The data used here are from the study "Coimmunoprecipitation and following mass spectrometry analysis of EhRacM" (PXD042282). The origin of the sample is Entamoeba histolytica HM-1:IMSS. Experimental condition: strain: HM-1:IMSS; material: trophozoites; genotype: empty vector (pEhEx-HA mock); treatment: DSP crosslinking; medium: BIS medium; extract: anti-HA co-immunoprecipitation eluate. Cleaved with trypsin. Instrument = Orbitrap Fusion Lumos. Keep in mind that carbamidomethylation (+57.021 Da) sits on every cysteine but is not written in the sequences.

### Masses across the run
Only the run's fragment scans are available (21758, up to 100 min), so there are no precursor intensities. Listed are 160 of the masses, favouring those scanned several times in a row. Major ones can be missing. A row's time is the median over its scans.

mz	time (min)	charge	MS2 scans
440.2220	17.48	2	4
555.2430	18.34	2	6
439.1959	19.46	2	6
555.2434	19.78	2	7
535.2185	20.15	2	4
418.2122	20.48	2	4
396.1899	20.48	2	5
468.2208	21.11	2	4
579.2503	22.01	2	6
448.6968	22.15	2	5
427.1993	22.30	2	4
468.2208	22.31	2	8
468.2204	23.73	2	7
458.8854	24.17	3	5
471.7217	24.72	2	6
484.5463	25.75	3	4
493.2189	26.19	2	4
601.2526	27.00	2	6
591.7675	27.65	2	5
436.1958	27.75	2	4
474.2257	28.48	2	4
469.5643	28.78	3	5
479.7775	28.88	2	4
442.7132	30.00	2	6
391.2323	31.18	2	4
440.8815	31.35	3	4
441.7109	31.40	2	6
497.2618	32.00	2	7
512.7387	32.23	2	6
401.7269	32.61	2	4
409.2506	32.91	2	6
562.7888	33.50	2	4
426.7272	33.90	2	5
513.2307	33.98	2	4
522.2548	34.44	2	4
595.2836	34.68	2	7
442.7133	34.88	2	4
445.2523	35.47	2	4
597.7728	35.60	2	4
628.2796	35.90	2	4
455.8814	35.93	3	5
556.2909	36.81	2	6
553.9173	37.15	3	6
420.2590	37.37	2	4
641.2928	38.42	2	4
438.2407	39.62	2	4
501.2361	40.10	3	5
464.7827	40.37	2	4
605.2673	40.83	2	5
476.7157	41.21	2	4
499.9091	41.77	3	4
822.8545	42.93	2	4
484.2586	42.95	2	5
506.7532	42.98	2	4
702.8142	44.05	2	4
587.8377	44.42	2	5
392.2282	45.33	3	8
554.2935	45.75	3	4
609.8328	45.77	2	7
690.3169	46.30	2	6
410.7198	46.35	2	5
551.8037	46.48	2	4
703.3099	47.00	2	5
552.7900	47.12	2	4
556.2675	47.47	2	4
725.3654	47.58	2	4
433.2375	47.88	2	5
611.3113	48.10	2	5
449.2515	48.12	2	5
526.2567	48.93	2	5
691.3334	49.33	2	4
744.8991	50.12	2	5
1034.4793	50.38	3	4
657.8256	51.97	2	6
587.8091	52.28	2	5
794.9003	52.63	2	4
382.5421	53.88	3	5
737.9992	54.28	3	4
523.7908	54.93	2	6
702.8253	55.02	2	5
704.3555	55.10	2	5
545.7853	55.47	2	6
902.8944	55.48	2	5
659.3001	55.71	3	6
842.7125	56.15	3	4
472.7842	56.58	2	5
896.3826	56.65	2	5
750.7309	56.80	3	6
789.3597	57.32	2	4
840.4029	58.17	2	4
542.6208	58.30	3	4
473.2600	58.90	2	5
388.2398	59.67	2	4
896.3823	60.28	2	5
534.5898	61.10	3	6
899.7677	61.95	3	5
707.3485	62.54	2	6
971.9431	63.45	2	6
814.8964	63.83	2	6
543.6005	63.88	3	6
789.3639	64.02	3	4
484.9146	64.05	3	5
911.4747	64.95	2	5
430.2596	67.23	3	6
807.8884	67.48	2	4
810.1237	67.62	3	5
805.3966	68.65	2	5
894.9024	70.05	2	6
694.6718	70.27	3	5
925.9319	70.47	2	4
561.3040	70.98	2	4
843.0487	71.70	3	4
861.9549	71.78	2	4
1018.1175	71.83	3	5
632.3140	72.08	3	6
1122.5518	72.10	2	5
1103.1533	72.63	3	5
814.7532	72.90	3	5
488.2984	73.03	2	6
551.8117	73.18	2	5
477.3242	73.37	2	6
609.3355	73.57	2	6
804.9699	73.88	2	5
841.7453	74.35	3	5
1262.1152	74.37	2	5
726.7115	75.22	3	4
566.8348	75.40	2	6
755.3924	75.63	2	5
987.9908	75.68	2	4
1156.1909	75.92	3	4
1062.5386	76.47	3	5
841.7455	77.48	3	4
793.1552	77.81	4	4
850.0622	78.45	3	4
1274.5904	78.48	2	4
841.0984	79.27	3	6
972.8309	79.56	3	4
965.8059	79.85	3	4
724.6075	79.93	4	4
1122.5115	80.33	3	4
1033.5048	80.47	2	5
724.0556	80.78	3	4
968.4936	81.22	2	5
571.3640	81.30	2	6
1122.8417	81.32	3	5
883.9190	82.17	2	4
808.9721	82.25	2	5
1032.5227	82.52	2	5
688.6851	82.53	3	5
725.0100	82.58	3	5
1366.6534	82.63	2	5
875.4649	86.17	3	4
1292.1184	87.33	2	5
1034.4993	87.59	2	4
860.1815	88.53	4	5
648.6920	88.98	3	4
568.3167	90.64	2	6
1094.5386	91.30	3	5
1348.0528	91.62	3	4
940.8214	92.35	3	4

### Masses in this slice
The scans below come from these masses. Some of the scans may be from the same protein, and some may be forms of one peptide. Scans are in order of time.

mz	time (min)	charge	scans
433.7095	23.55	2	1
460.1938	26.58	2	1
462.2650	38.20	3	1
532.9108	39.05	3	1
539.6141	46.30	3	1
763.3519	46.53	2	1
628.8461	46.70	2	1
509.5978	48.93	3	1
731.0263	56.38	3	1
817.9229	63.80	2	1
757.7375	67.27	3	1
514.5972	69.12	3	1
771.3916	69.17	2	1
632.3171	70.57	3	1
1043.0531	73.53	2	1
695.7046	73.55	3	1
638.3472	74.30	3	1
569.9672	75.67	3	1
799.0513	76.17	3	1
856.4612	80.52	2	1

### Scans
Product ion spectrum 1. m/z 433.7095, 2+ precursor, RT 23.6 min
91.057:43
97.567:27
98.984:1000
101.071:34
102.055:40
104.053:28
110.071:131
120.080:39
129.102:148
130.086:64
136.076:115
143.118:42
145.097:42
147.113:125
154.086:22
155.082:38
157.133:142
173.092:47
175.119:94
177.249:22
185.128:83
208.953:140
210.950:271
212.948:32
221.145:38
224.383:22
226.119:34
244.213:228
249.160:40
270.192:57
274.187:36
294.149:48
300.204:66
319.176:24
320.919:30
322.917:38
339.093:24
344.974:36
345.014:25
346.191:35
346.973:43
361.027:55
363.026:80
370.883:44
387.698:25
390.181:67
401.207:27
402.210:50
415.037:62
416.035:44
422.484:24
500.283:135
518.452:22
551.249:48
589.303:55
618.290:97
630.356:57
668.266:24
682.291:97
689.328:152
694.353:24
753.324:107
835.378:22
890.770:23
Peak annotations:
- y6-CH4SO+, 689.328
- y1-H2O+, 129.102
- a2+, 157.133
- y1+, 147.113
- y6+, 753.324
- y5+, 682.291
- y5-CH4SO+, 618.290
- b2+, 185.128
- y1-NH3+, 130.086
- y4+, 551.249
- y2+, 294.149
- immonium E, 102.055
- immonium Q, 101.071
- immonium M, 104.053
Matches: {"IAMEQM[Oxidation]K": "99%"}

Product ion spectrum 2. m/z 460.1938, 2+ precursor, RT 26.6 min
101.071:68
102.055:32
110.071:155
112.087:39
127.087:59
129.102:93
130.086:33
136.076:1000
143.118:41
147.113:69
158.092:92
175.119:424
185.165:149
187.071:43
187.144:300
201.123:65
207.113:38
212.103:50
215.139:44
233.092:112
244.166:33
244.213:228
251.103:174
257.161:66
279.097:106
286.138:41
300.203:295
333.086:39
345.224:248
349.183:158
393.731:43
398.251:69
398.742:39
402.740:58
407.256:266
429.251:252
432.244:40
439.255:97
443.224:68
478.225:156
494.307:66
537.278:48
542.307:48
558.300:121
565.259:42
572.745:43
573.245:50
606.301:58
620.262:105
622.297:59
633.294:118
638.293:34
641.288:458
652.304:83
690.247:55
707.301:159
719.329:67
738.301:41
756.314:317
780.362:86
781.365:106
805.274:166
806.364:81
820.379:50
Peak annotations:
- immonium Y, 136.076
- y5+, 641.288
- y1+, 175.119
- y6+, 756.314
- a2+, 251.103
- y3+, 349.183
- y4+, 478.225
- b2+, 279.097
- y1-NH3+, 158.092
- y6-H2O+, 738.301
- immonium R-NH3, 112.087
- immonium E, 102.055
Matches: {"YDYESSR": "99%"}

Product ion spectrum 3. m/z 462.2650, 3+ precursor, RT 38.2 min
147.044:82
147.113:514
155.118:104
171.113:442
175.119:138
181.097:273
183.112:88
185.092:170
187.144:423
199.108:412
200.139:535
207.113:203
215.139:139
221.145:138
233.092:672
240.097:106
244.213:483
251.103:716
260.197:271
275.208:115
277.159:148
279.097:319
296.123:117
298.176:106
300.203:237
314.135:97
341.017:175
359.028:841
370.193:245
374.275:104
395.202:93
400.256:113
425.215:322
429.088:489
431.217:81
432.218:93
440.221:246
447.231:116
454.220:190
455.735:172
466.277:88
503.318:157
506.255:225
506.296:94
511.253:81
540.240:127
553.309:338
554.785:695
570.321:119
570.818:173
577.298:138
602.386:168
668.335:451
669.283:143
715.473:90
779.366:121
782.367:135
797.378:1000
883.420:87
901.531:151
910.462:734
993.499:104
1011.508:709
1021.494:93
Peak annotations:
- b9+, 1011.508
- a2+, 200.139
- y1+, 147.113
- y10-NH3++, 570.818
- y5+, 602.386
- y4+, 503.318
- y8+, 901.531
- y10-H2O++, 570.321
- y2+, 275.208
- y3+, 374.275
- b9-H2O+, 993.499
- y9-H2O++, 506.296
- y6+, 715.473
Matches: {"NIQQGELVEVKK": "99%"}
Probably co-isolated: YDPTIEDSYRK, charge 3, m/z 462.89; its peaks: b2+ 279.097, y3+ 466.277, y4+ 553.309, y5+ 668.335, y6+ 797.378, y7+ 910.462

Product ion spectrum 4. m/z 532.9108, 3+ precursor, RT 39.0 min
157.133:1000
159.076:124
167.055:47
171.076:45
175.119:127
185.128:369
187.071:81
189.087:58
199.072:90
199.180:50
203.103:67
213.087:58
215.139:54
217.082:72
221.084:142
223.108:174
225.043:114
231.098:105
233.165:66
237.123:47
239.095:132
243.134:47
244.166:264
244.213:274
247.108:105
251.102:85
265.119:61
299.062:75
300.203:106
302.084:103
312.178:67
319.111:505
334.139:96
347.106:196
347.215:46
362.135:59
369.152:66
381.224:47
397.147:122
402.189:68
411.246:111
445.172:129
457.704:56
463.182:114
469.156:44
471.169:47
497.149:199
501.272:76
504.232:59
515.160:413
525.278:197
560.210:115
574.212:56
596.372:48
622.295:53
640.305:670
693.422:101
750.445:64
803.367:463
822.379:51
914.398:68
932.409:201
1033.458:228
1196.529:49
Peak annotations:
- a2+, 157.133
- y6+, 640.305
- y7+, 803.367
- b2+, 185.128
- y2+, 244.166
- y9+, 1033.458
- y8+, 932.409
- y5+, 525.278
- int(SY-CO), 223.108
- int(N[Deamidated]GSH), 397.147
- int(YT-H2O), 247.108
- int(TE), 231.098
- int(ES-H2O), 199.072
- int(SY), 251.102
- int(ES), 217.082
- y8-H2O+, 914.398
- y7++, 402.189
- int(TE-CO), 203.103
- int(YT), 265.119
- int(TE-H2O), 213.087
- int(ES-CO), 189.087
- y8-H2O++, 457.704
- int(LE-CO), 215.139
- y6-H2O+, 622.295
- y10+, 1196.529
- int(YT-CO), 237.123
- y3+, 381.224
- int(LE), 243.134
Matches: {"ALESYTEYN[Deamidated]GSHPK": "99%"}

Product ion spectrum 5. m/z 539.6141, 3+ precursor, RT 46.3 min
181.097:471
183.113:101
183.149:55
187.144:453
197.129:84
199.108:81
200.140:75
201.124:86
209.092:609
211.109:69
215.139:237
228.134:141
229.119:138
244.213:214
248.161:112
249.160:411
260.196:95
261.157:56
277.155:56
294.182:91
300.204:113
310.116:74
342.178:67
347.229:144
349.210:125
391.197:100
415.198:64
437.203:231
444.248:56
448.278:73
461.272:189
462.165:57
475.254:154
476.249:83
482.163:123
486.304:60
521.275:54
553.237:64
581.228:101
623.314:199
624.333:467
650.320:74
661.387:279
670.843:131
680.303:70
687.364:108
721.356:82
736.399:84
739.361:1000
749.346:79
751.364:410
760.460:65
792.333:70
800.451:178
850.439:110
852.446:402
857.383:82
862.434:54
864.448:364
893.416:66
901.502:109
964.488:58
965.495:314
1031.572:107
Peak annotations:
- a2+, 249.160
- y7+, 661.387
- y14++, 670.843
- y3+, 349.210
- y2+, 248.161
- y11+, 1031.572
- b8+, 857.383
- y4+, 448.278
- y8+, 760.460
- b2+, 277.155
Matches: {"YIN[Deamidated]GHGDVVGGVVTTK": "75%"}

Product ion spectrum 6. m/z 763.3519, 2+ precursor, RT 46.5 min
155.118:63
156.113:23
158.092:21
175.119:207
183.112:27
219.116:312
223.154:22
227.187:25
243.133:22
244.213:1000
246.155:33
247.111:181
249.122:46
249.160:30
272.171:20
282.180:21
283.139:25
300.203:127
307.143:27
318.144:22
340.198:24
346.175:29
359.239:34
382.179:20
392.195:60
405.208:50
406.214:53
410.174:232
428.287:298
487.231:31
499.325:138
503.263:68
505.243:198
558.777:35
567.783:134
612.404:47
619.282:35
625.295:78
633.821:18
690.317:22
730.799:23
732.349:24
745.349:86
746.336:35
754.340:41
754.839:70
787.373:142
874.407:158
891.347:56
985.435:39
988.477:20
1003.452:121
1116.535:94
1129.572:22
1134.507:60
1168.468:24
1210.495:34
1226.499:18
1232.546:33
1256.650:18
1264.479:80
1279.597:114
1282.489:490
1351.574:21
Peak annotations:
- a2+, 219.116
- b3+, 410.174
- y4+, 505.243
- b2+, 247.111
- y8+, 874.407
- y7+, 787.373
- y9+, 1003.452
- y11+, 1279.597
- y10+, 1116.535
- prec-NH3++, 754.839
- y9-H2O+, 985.435
- y5+, 619.282
- y4-H2O+, 487.231
- b3-CH4SO+, 346.175
- b2-CH4SO+, 183.112
- y2+, 307.143
- int(PAN), 283.139
- y6+, 690.317
- a3+, 382.179
Matches: {"M[Oxidation]VYLESPANPTCK": "99%"}

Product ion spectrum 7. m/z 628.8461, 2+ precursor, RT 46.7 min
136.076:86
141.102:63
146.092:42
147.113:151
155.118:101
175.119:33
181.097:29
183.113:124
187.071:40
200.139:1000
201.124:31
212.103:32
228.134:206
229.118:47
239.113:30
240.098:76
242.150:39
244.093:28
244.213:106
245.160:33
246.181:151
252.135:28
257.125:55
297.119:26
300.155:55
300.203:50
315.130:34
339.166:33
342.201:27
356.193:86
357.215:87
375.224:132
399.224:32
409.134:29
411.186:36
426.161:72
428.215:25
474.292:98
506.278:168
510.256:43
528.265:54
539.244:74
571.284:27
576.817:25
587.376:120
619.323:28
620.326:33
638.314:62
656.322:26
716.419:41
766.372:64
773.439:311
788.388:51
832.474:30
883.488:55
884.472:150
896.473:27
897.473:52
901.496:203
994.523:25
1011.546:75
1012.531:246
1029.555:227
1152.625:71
Compared with scan 3, this peptide measures about 128.10 Da lighter. The peaks in common include scan 3's y1+. Shifted by that mass: scan 3's y3+ to 246.181 (y2+ here), y4+ to 375.224 (y3+ here), y5+ to 474.292 (y4+ here), y6+ to 587.376 (y5+ here), y8+ to 773.439 (y7+ here).
Peak annotations:
- a2+, 200.139
- y7+, 773.439
- y9-NH3+, 1012.531
- y9+, 1029.555
- b2+, 228.134
- y8+, 901.496
- y9-H2O++, 506.278
- y1+, 147.113
- y2+, 246.181
- y8-NH3+, 884.472
- y3+, 375.224
- y5+, 587.376
- y4+, 474.292
- y3-H2O+, 357.215
- b3+, 356.193
- y9-H2O+, 1011.546
- b7-NH3+, 766.372
- y8-H2O+, 883.488
- int(QQ), 257.125
- int(GEL), 300.155
- int(VE), 229.118
- y6+, 716.419
- int(GE), 187.071
- int(IQ), 242.150
- int(QGE), 315.130
- b3-NH3+, 339.166
- prec-NH3++, 620.326
- int(GELV), 399.224
- int(VE-CO), 201.124
- int(ELV), 342.201
- int(QGE-H2O), 297.119
- int(QGEL), 428.215
Matches: {"NIQQGELVEVK": "99%"}

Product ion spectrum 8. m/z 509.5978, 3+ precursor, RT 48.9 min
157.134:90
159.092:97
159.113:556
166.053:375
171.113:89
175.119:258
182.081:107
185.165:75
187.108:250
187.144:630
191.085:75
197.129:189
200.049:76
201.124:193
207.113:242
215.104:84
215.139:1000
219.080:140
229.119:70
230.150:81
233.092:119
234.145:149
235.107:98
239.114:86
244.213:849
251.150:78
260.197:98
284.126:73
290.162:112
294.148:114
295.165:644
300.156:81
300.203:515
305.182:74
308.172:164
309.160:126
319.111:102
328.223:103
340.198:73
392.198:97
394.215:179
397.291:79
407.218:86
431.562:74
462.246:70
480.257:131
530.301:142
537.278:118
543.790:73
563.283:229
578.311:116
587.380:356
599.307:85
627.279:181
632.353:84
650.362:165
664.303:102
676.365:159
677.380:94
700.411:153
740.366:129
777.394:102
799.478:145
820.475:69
Peak annotations:
- y5-CH4SO+, 563.283
- y5+, 627.279
- b8++, 394.215
- b7+, 650.362
- b3+, 308.172
- y6-CH4SO+, 676.365
- b5+, 480.257
- y6+, 740.366
- b6+, 537.278
- y2+, 294.148
- b3-H2O+, 290.162
- b2+, 171.113
- b7-H2O+, 632.353
- y2-CH4SO+, 230.150
- b11++, 543.790
- b5-H2O+, 462.246
Matches: {"GLHTAGIHIGEFM[Oxidation]K": "90%"}

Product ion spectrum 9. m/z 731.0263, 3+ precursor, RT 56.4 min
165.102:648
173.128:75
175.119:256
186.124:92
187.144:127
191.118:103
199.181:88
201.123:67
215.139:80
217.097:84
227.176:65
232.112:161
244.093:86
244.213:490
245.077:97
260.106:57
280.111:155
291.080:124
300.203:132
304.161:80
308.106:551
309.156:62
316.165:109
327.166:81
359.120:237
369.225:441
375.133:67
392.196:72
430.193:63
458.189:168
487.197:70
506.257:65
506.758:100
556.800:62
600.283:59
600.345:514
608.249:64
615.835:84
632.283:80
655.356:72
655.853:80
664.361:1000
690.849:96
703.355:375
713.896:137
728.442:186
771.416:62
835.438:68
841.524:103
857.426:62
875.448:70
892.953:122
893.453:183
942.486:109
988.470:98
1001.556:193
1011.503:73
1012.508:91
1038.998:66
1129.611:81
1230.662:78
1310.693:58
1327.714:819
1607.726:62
Peak annotations:
- y11++, 664.361
- y11+, 1327.714
- b2+, 308.106
- y5+, 600.345
- y1+, 175.119
- int(DEN), 359.120
- y8+, 1001.556
- y6+, 728.442
- y15++ isotope, 893.453
- int(VDEN), 458.189
- int(CV-CO), 232.112
- a2+, 280.111
- y12++, 713.896
- int(TL-CO), 187.144
- y15++, 892.953
- y16++, 942.486
- y7+, 841.524
- int(DE), 245.077
- y3-H2O++, 186.124
- int(EN), 244.093
- y10++, 615.835
- int(PTQ), 327.166
- y9+, 1129.611
- y11-NH3++, 655.853
- int(TL), 215.139
- y10+, 1230.662
- y11-H2O++, 655.356
- int(PTQC), 487.197
- y14++, 835.438
- int(CVD), 375.133
- y9-NH3++, 556.800
- int(PTQ-H2O), 309.156
- int(PTQCI), 600.283
- y11-NH3+, 1310.693
- int(CV), 260.106
Matches: {"FCVDENVPTQCIKPNTLR": "99%"}

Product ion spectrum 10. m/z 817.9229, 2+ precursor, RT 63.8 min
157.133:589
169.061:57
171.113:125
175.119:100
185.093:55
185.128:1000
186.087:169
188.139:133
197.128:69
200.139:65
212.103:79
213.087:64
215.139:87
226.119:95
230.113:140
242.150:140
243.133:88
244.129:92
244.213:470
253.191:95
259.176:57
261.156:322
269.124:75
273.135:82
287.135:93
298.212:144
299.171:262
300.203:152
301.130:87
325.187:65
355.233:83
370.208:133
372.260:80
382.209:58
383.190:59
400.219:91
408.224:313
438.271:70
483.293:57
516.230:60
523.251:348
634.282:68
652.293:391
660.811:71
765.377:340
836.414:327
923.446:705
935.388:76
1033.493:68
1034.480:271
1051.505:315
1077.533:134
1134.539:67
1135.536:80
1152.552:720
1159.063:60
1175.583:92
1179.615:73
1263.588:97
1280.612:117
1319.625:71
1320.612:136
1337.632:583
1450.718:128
Peak annotations:
- b2+, 185.128
- y10+, 1152.552
- y8+, 923.446
- a2+, 157.133
- y12+, 1337.632
- y5+, 652.293
- y4+, 523.251
- y6+, 765.377
- y7+, 836.414
- y2+, 261.156
- y9+, 1051.505
- y3+, 408.224
- y9-NH3+, 1034.480
- int(LGQ), 299.171
- int(GQ), 186.087
- b3+, 298.212
- int(QT), 230.113
- int(ALG), 242.150
- y12-NH3+, 1320.612
- int(ALGQ), 370.208
- y13+, 1450.718
- int(LG), 171.113
- y11+, 1280.612
- y11-NH3+, 1263.588
- int(GQT), 287.135
- y2-NH3+, 244.129
- int(LGQT), 400.219
- int(LE), 243.133
- int(LE-CO), 215.139
- b4+, 355.233
- y10-NH3+, 1135.536
- int(QT-H2O), 212.103
- int(GQT-H2O), 269.124
- y12-H2O+, 1319.625
- y12-NH3++, 660.811
- y5-H2O+, 634.282
- y9-H2O+, 1033.493
- y10-H2O+, 1134.539
- b5+, 483.293
Matches: {"LALGQTQSALEDFNK": "99%"}

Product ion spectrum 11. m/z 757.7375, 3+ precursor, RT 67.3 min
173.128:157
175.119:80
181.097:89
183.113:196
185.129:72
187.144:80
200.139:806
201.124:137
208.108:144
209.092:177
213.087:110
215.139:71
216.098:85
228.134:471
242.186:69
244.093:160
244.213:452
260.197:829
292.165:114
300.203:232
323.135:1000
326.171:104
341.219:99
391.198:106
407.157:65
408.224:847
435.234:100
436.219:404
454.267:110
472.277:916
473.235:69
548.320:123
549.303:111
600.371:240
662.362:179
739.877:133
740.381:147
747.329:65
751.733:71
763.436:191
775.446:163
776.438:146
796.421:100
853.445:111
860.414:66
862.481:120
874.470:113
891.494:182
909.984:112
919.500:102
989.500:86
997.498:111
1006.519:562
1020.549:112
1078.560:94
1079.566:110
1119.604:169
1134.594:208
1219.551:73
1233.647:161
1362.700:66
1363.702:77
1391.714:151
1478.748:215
Peak annotations:
- b3-NH3+, 323.135
- y4+, 472.277
- y2+, 260.197
- int(NI-CO), 200.139
- y8+, 1006.519
- int(NI), 228.134
- b4-NH3+, 436.219
- y5+, 600.371
- y13+, 1478.748
- b11-H2O+, 1134.594
- int(LS-H2O), 183.113
- y6+, 763.436
- y7+, 891.494
- b6-H2O+, 662.362
- b2-NH3+, 209.092
- y9+, 1119.604
- b7-H2O+, 775.446
- y10+, 1233.647
- int(DQ), 244.093
- int(LS-CO), 173.128
- y12+, 1391.714
- y13++ isotope, 740.381
- b2-H2O+, 208.108
- int(LS), 201.124
- y13++, 739.877
- b5-H2O+, 548.320
- b8-H2O+, 862.481
- int(YK), 292.165
- y7-NH3+, 874.470
- b10-H2O+, 1020.549
- y16++, 909.984
- b18-H2O++, 997.498
- y15++, 853.445
- b5-NH3+, 549.303
- int(PD), 213.087
- y4-H2O+, 454.267
- int(PDL), 326.171
- b9-H2O+, 919.500
- b4-H2O+, 435.234
- y14++, 796.421
- int(NII), 341.219
- y8-NH3+, 989.500
- int(TN), 216.098
- b13-H2O+ isotope, 1363.702
- prec-H2O+++, 751.733
- y2-H2O+, 242.186
- b13-H2O+, 1362.700
- int(DQY), 407.157
Matches: {"QPNIINLSGTNIDQYKPDLK": "99%"}

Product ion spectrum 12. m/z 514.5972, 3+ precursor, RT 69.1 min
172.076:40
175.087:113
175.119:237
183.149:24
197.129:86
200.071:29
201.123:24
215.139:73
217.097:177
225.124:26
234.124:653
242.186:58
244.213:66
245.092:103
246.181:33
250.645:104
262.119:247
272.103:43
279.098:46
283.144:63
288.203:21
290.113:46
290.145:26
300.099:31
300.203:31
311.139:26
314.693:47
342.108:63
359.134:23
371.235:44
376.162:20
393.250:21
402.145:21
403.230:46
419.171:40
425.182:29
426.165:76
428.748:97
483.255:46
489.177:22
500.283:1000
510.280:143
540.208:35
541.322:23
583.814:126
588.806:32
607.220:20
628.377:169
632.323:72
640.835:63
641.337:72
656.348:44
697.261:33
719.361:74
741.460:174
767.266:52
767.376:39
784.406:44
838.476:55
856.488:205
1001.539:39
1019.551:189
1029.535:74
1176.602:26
Peak annotations:
- y4+, 500.283
- a2+, 234.124
- b2+, 262.119
- y1+, 175.119
- y7+, 856.488
- y8+, 1019.551
- y6+, 741.460
- y5+, 628.377
- y8++, 510.280
- y9++, 583.814
- y4++, 250.645
- b2-NH3+, 245.092
- y7++, 428.748
- int(FYD), 426.165
- y10++ isotope, 641.337
- y10-NH3++, 632.323
- int(FY-CO), 283.144
- y10++, 640.835
- int(LK), 242.186
- y7-H2O+, 838.476
- y5++, 314.693
- int(YD), 279.098
- y3+, 403.230
- y4-NH3+, 483.255
- y6++, 371.235
- y8-H2O+, 1001.539
- int(NFYD), 540.208
- int(NFY), 425.182
- y2+, 290.145
- int(FY), 311.139
- b3-NH3+, 359.134
- b3+, 376.162
Matches: {"NFNFYDLKPLDR": "99%"}

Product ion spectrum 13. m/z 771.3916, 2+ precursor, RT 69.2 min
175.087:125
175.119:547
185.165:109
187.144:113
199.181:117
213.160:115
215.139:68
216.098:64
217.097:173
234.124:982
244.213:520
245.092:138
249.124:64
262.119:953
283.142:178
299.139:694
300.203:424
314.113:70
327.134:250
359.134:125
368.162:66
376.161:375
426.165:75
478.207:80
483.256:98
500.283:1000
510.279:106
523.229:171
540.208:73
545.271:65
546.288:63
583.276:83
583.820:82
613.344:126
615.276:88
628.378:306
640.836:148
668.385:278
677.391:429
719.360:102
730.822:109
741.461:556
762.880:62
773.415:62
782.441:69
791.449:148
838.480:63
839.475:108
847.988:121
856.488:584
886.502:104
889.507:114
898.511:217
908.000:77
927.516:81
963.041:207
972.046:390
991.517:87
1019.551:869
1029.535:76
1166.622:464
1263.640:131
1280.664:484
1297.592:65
The same neutral mass as scan 12, in a different charge state and at about the same time. Shared peaks include that scan's y1+, y4+, y5+, y6+, y7+, y8+, y8++ and y10++.
Peak annotations:
- y4+, 500.283
- a2+, 234.124
- b2+, 262.119
- y8+, 1019.551
- y7+, 856.488
- y6+, 741.461
- y1+, 175.119
- y10+, 1280.664
- y9+, 1166.622
- b3+, 376.161
- y5+, 628.378
- b4+, 523.229
- y10++, 640.836
- b2-NH3+, 245.092
- y10-NH3+, 1263.640
- b3-NH3+, 359.134
- y8++, 510.279
- y4-NH3+, 483.256
- int(FYD), 426.165
- int(NFYD), 540.208
- y7-H2O+, 838.480
- prec-NH3++, 762.880
Matches: {"NFNFYDLKPLDR": "99%"}

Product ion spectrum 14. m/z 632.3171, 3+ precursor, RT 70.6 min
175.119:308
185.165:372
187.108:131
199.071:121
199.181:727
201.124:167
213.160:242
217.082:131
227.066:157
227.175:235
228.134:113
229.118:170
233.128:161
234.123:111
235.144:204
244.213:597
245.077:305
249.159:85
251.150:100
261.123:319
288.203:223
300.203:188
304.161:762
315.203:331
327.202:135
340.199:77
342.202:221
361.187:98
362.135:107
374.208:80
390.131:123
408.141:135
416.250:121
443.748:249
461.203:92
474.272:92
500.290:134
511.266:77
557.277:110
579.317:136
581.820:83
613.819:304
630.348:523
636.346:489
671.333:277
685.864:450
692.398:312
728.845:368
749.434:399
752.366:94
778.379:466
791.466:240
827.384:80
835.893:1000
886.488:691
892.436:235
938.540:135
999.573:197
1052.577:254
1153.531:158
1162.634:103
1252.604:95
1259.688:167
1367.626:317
Peak annotations:
- y7+, 886.488
- y10++, 630.348
- y5+, 636.346
- y11-H2O++, 685.864
- y6+, 749.434
- y1+, 175.119
- b2+, 245.077
- y7++, 443.748
- y8+, 999.573
- y10+, 1259.688
- b2-H2O+, 227.066
- b3+, 408.141
- y8++, 500.290
- a2+, 217.082
- b3-H2O+, 390.131
- y9+, 1162.634
- y9++, 581.820
- int(PYI), 374.208
- int(PYIH), 511.266
Matches: {"EDYVEPYIHLGQLYR": "99%"}
Probably co-isolated: VLNFVIYTPAK, charge 2, m/z 632.87; its peaks: b2+ 213.160, y3+ 315.203, b3+ 327.202, y4+ 416.250, b4+ 474.272, y5+ 579.317, y6+ 692.398, y7+ 791.466, y8+ 938.540, y9+ 1052.577

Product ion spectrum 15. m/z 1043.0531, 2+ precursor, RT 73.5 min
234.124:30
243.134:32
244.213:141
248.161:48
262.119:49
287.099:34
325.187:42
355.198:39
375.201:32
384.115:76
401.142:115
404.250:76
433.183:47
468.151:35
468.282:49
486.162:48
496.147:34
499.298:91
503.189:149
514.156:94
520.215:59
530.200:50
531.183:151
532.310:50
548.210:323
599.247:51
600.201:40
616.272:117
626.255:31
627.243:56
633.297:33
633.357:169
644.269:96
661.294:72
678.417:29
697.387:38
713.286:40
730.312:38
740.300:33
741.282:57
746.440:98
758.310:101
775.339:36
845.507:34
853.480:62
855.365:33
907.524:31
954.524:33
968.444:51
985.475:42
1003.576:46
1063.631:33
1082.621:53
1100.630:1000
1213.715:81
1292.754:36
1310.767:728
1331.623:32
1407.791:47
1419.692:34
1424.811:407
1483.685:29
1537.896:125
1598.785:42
Peak annotations:
- y11+, 1100.630
- y13+, 1310.767
- y14+, 1424.811
- b5+, 548.210
- y6+, 633.357
- b5-NH3+, 531.183
- y15+, 1537.896
- b4+, 401.142
- b7-NH3+, 758.310
- y7+, 746.440
- b6-NH3+, 644.269
- y12+, 1213.715
- y4+, 404.250
- b4-NH3+, 384.115
- b6+, 661.294
- a5+, 520.215
- y11-H2O+, 1082.621
- b9-NH3+, 968.444
- b5-H2O+, 530.200
- y5+, 532.310
- int(PGTVI), 468.282
- int(NF), 262.119
- y2+, 248.161
- y14-NH3+, 1407.791
- int(GNNF), 433.183
- y10+, 1003.576
- int(INP), 325.187
- b9+, 985.475
- int(PGTV), 355.198
- b7+, 775.339
- y13-H2O+, 1292.754
- y8+, 845.507
- b3+, 287.099
- b8-NH3+, 855.365
- a6+, 633.297
- int(NFI), 375.201
- int(NF-CO), 234.124
Matches: {"DGNNFINPLPGTVITQGVTK": "99%"}

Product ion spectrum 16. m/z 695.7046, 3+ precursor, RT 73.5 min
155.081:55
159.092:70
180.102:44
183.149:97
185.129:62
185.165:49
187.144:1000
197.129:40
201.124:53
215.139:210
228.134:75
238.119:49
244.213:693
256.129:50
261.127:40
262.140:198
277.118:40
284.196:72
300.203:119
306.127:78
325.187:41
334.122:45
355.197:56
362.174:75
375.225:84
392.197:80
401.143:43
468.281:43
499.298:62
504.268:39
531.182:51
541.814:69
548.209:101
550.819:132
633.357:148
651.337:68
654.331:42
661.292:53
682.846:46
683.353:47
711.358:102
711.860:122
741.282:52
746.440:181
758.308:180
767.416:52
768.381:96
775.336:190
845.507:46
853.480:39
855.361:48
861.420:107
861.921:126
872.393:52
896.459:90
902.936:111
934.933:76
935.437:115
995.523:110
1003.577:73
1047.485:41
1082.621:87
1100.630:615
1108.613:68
Same neutral mass as scan 15, in a different charge state and at about the same time. Recurring here: that scan's b5+, b6+, b7+, y6+, y7+, y8+, y10+ and y11+.
Peak annotations:
- y11+, 1100.630
- b7+, 775.336
- y7+, 746.440
- b7-NH3+, 758.308
- y6+, 633.357
- y11++, 550.819
- b5+, 548.209
- y11-H2O+, 1082.621
- y10+, 1003.577
- y11-H2O++, 541.814
- int(PGTV), 355.197
- b6+, 661.292
- b8+, 872.393
- b5-NH3+, 531.182
- int(PGT), 256.129
- int(PGT-H2O), 238.119
- b8-NH3+, 855.361
- y8+, 845.507
- int(PGTVI), 468.281
- b4+, 401.143
- int(INP), 325.187
Matches: {"DGNNFINPLPGTVITQGVTK": "99%"}
Probably co-isolated: LAVIVEILDHNR, charge 2, m/z 696.40; its peaks: b2+ 185.129, b3+ 284.196, y5+ 654.331, y6+ 767.416, y7+ 896.459, y8+ 995.523, y9+ 1108.613

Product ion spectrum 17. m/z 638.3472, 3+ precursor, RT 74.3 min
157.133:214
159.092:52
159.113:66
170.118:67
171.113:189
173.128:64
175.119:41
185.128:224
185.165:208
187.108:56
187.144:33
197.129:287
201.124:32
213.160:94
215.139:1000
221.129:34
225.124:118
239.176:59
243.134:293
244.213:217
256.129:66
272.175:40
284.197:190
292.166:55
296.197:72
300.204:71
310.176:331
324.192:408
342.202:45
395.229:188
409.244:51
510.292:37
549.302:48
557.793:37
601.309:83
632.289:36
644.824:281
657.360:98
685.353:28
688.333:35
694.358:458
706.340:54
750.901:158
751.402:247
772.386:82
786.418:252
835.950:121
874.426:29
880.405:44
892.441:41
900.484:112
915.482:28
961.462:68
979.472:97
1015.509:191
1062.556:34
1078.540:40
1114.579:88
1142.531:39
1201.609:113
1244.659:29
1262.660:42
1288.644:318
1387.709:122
Peak annotations:
- a2+, 215.139
- y12++, 694.358
- b3-H2O+, 324.192
- y2+, 310.176
- y11+, 1288.644
- b2+, 243.134
- y11++, 644.824
- y14++, 786.418
- y13++ isotope, 751.402
- int(AI), 185.128
- int(AI-CO), 157.133
- int(IV-CO), 185.165
- y8+, 1015.509
- int(IVA), 284.197
- int(VA), 171.113
- b4-H2O+, 395.229
- y13++, 750.901
- y12+, 1387.709
- y15++, 835.950
- b2-H2O+, 225.124
- y10+, 1201.609
- y7+, 900.484
- y5+, 657.360
- int(IV), 213.160
- y9+, 1114.579
- y10++, 601.309
- y6+, 772.386
- int(VS-CO), 159.113
- int(TV-CO), 173.128
- int(VS), 187.108
- y2-H2O+, 292.166
- y3+, 409.244
- b3+, 342.202
- y9++, 557.793
- y4+, 510.292
- int(TV), 201.124
- y12-H2O++, 685.353
Matches: {"EIVAIVSSVDKDFTVYK": "99%"}

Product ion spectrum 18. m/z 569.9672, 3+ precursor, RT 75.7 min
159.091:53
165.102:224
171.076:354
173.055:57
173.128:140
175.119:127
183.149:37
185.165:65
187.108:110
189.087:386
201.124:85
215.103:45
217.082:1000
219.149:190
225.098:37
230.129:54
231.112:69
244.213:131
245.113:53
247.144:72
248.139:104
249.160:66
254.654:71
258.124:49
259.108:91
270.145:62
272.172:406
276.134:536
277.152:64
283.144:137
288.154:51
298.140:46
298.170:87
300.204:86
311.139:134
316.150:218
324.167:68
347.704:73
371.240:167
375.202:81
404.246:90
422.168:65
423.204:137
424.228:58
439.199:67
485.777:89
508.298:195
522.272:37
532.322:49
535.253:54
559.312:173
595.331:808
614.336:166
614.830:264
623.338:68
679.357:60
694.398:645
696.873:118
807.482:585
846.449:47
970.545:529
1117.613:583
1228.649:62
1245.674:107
Peak annotations:
- b2+, 217.082
- y5+, 595.331
- y6+, 694.398
- y7+, 807.482
- y9+, 1117.613
- int(FQ), 276.134
- y8+, 970.545
- y2+, 272.172
- a2+, 189.087
- y10-NH3++, 614.830
- b3+, 316.150
- y4+, 508.298
- int(VF-CO), 219.149
- y9++, 559.312
- y3+, 371.240
- y10-H2O++, 614.336
- int(FQF), 423.204
- int(FY-CO), 283.144
- int(FY), 311.139
- y1+, 175.119
- y11++, 696.873
- int(VS), 187.108
- y10+, 1245.674
- int(FQ-CO), 248.139
- y7++, 404.246
- y8++, 485.777
- y5++, 298.170
- int(VFQ), 375.202
- y6++, 347.704
- int(VF), 247.144
- y4++, 254.654
- y10++, 623.338
- int(VSH), 324.167
- int(QFY), 439.199
- int(YL-CO), 249.160
- int(YL), 277.152
- y10-NH3+, 1228.649
- a3+, 288.154
- b3-H2O+, 298.140
- int(DV), 215.103
- int(VFQF), 522.272
- int(SH), 225.098
Matches: {"TDVFQFYLVSHVPR": "99%"}

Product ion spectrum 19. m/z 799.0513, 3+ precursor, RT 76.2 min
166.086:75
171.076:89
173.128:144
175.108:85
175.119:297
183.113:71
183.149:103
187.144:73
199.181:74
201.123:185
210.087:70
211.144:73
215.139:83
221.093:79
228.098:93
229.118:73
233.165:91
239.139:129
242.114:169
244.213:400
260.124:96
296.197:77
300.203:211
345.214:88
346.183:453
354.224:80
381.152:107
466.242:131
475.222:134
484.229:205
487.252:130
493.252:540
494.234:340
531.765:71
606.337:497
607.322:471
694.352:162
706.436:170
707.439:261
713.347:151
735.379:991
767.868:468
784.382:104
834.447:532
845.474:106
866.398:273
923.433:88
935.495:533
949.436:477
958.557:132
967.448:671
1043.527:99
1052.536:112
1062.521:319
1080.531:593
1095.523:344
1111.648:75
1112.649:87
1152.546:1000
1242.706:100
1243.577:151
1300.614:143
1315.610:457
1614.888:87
Peak annotations:
- y10+, 1152.546
- y6+, 735.379
- b10+, 967.448
- b11+, 1080.531
- y4+, 493.252
- y8+, 935.495
- y7+, 834.447
- y5+, 606.337
- b10-H2O+, 949.436
- b6+, 607.322
- y11+, 1315.610
- y3+, 346.183
- y9+, 1095.523
- b5+, 494.234
- b11-H2O+, 1062.521
- y1+, 175.119
- b9+, 866.398
- b10++, 484.229
- int(IS), 201.123
- b7+, 694.352
- int(IS-CO), 173.128
- b13+, 1300.614
- b10-H2O++, 475.222
- a5+, 466.242
- a11+, 1052.536
- b4+, 381.152
- int(TL), 215.139
- int(YG), 221.093
- int(VE), 229.118
- int(TL-CO), 187.144
- int(IS-H2O), 183.113
- b11-H2O++, 531.765
Matches: {"AGDHLISGDTLYGCTVELFGNR": "99%"}

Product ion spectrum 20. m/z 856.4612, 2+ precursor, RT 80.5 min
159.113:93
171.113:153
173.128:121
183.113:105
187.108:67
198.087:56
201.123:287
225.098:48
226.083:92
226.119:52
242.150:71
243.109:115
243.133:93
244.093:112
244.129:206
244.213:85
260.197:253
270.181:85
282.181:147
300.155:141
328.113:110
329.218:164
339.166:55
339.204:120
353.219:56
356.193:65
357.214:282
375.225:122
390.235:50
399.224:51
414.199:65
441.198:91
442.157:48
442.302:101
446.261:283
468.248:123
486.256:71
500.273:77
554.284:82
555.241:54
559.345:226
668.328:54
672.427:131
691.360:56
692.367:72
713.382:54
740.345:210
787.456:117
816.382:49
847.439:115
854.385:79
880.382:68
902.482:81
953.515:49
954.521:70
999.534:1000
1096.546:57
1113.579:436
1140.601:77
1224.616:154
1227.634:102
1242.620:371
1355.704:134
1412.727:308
Peak annotations:
- y9+, 999.534
- y10+, 1113.579
- y11+, 1242.620
- y13+, 1412.727
- b2+, 201.123
- y4+, 446.261
- b4+, 357.214
- y2+, 260.197
- y5+, 559.345
- int(SVG), 244.129
- a4+, 329.218
- y11-H2O+, 1224.616
- int(GL), 171.113
- b3-H2O+, 282.181
- int(GLE), 300.155
- y12+, 1355.704
- y6+, 672.427
- y3+, 375.225
- a2+, 173.128
- b4-H2O+, 339.204
- y7+, 787.456
- int(EN), 244.093
- int(PDD), 328.113
- b2-H2O+, 183.113
- int(SV-CO), 159.113
- int(LE), 243.133
- int(EN-H2O), 226.083
- int(PDDI), 441.198
- int(VGL), 270.181
- int(PDDII), 554.284
- y8+, 902.482
- y9++, 500.273
- int(SV), 187.108
- int(GLEN), 414.199
- y10-NH3+, 1096.546
- b7+, 713.382
- int(SVG-H2O), 226.119
- int(VGLE), 399.224
- int(NPDD), 442.157
Matches: {"ISVGLENPDDIIADLK": "99%"}

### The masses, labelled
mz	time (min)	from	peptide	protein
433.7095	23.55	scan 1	IAMEQM[Oxidation]K	Methionine gamma-lyase (A0A8U0WPT3)
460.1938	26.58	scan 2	YDYESSR	PIWI, putative (C4LVV2)
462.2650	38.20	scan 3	NIQQGELVEVKK	PIWI, putative (C4LVV2)
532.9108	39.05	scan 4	ALESYTEYN[Deamidated]GSHPK	PIWI, putative (C4LVV2)
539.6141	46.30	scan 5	YIN[Deamidated]GHGDVVGGVVTTK (uncertain)	Methionine gamma-lyase (A0A8U0WPT3), if the peptide is right
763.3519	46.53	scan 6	M[Oxidation]VYLESPANPTCK	Methionine gamma-lyase (A0A8U0WPT3)
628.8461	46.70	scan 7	NIQQGELVEVK	PIWI, putative (C4LVV2)
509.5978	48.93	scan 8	GLHTAGIHIGEFM[Oxidation]K	PIWI, putative (C4LVV2)
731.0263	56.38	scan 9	FCVDENVPTQCIKPNTLR	PIWI, putative (C4LVV2)
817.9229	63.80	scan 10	LALGQTQSALEDFNK	TPR repeat protein (C4M1M2)
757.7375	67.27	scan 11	QPNIINLSGTNIDQYKPDLK	PIWI, putative (C4LVV2)
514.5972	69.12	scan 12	NFNFYDLKPLDR	PIWI, putative (C4LVV2)
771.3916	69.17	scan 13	NFNFYDLKPLDR	PIWI, putative (C4LVV2)
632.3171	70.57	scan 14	EDYVEPYIHLGQLYR	TPR repeat protein (C4M1M2)
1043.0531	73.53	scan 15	DGNNFINPLPGTVITQGVTK	PIWI, putative (C4LVV2)
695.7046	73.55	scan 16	DGNNFINPLPGTVITQGVTK	PIWI, putative (C4LVV2)
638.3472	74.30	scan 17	EIVAIVSSVDKDFTVYK	PIWI, putative (C4LVV2)
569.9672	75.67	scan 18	TDVFQFYLVSHVPR	PIWI, putative (C4LVV2)
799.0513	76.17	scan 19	AGDHLISGDTLYGCTVELFGNR	Methionine gamma-lyase (A0A8U0WPT3)
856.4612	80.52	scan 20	ISVGLENPDDIIADLK	Methionine gamma-lyase (A0A8U0WPT3)

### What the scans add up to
- Scans 1, 6, 19 and 20: 4 peptides of Methionine gamma-lyase (EHI_142250, A0A8U0WPT3). These scans cover residues 100-121, 150-162, 298-304 and 371-386 of its 392 residues. Scan 5 may belong here too.
- Scans 2, 3, 4, 7, 8, 9, 11, 12, 13, 15, 16, 17 and 18: 11 peptides of PIWI, putative (EHI_125650, C4LVV2). These scans cover residues 403-414, 447-466, 487-504, 554-570, 579-592, 594-607, 623-634, 662-695 and 863-869 of its 937 residues.
- Scans 10 and 14: 2 peptides of TPR repeat protein (EHI_133920, C4M1M2). These scans cover residues 302-316 and 390-404 of its 890 residues.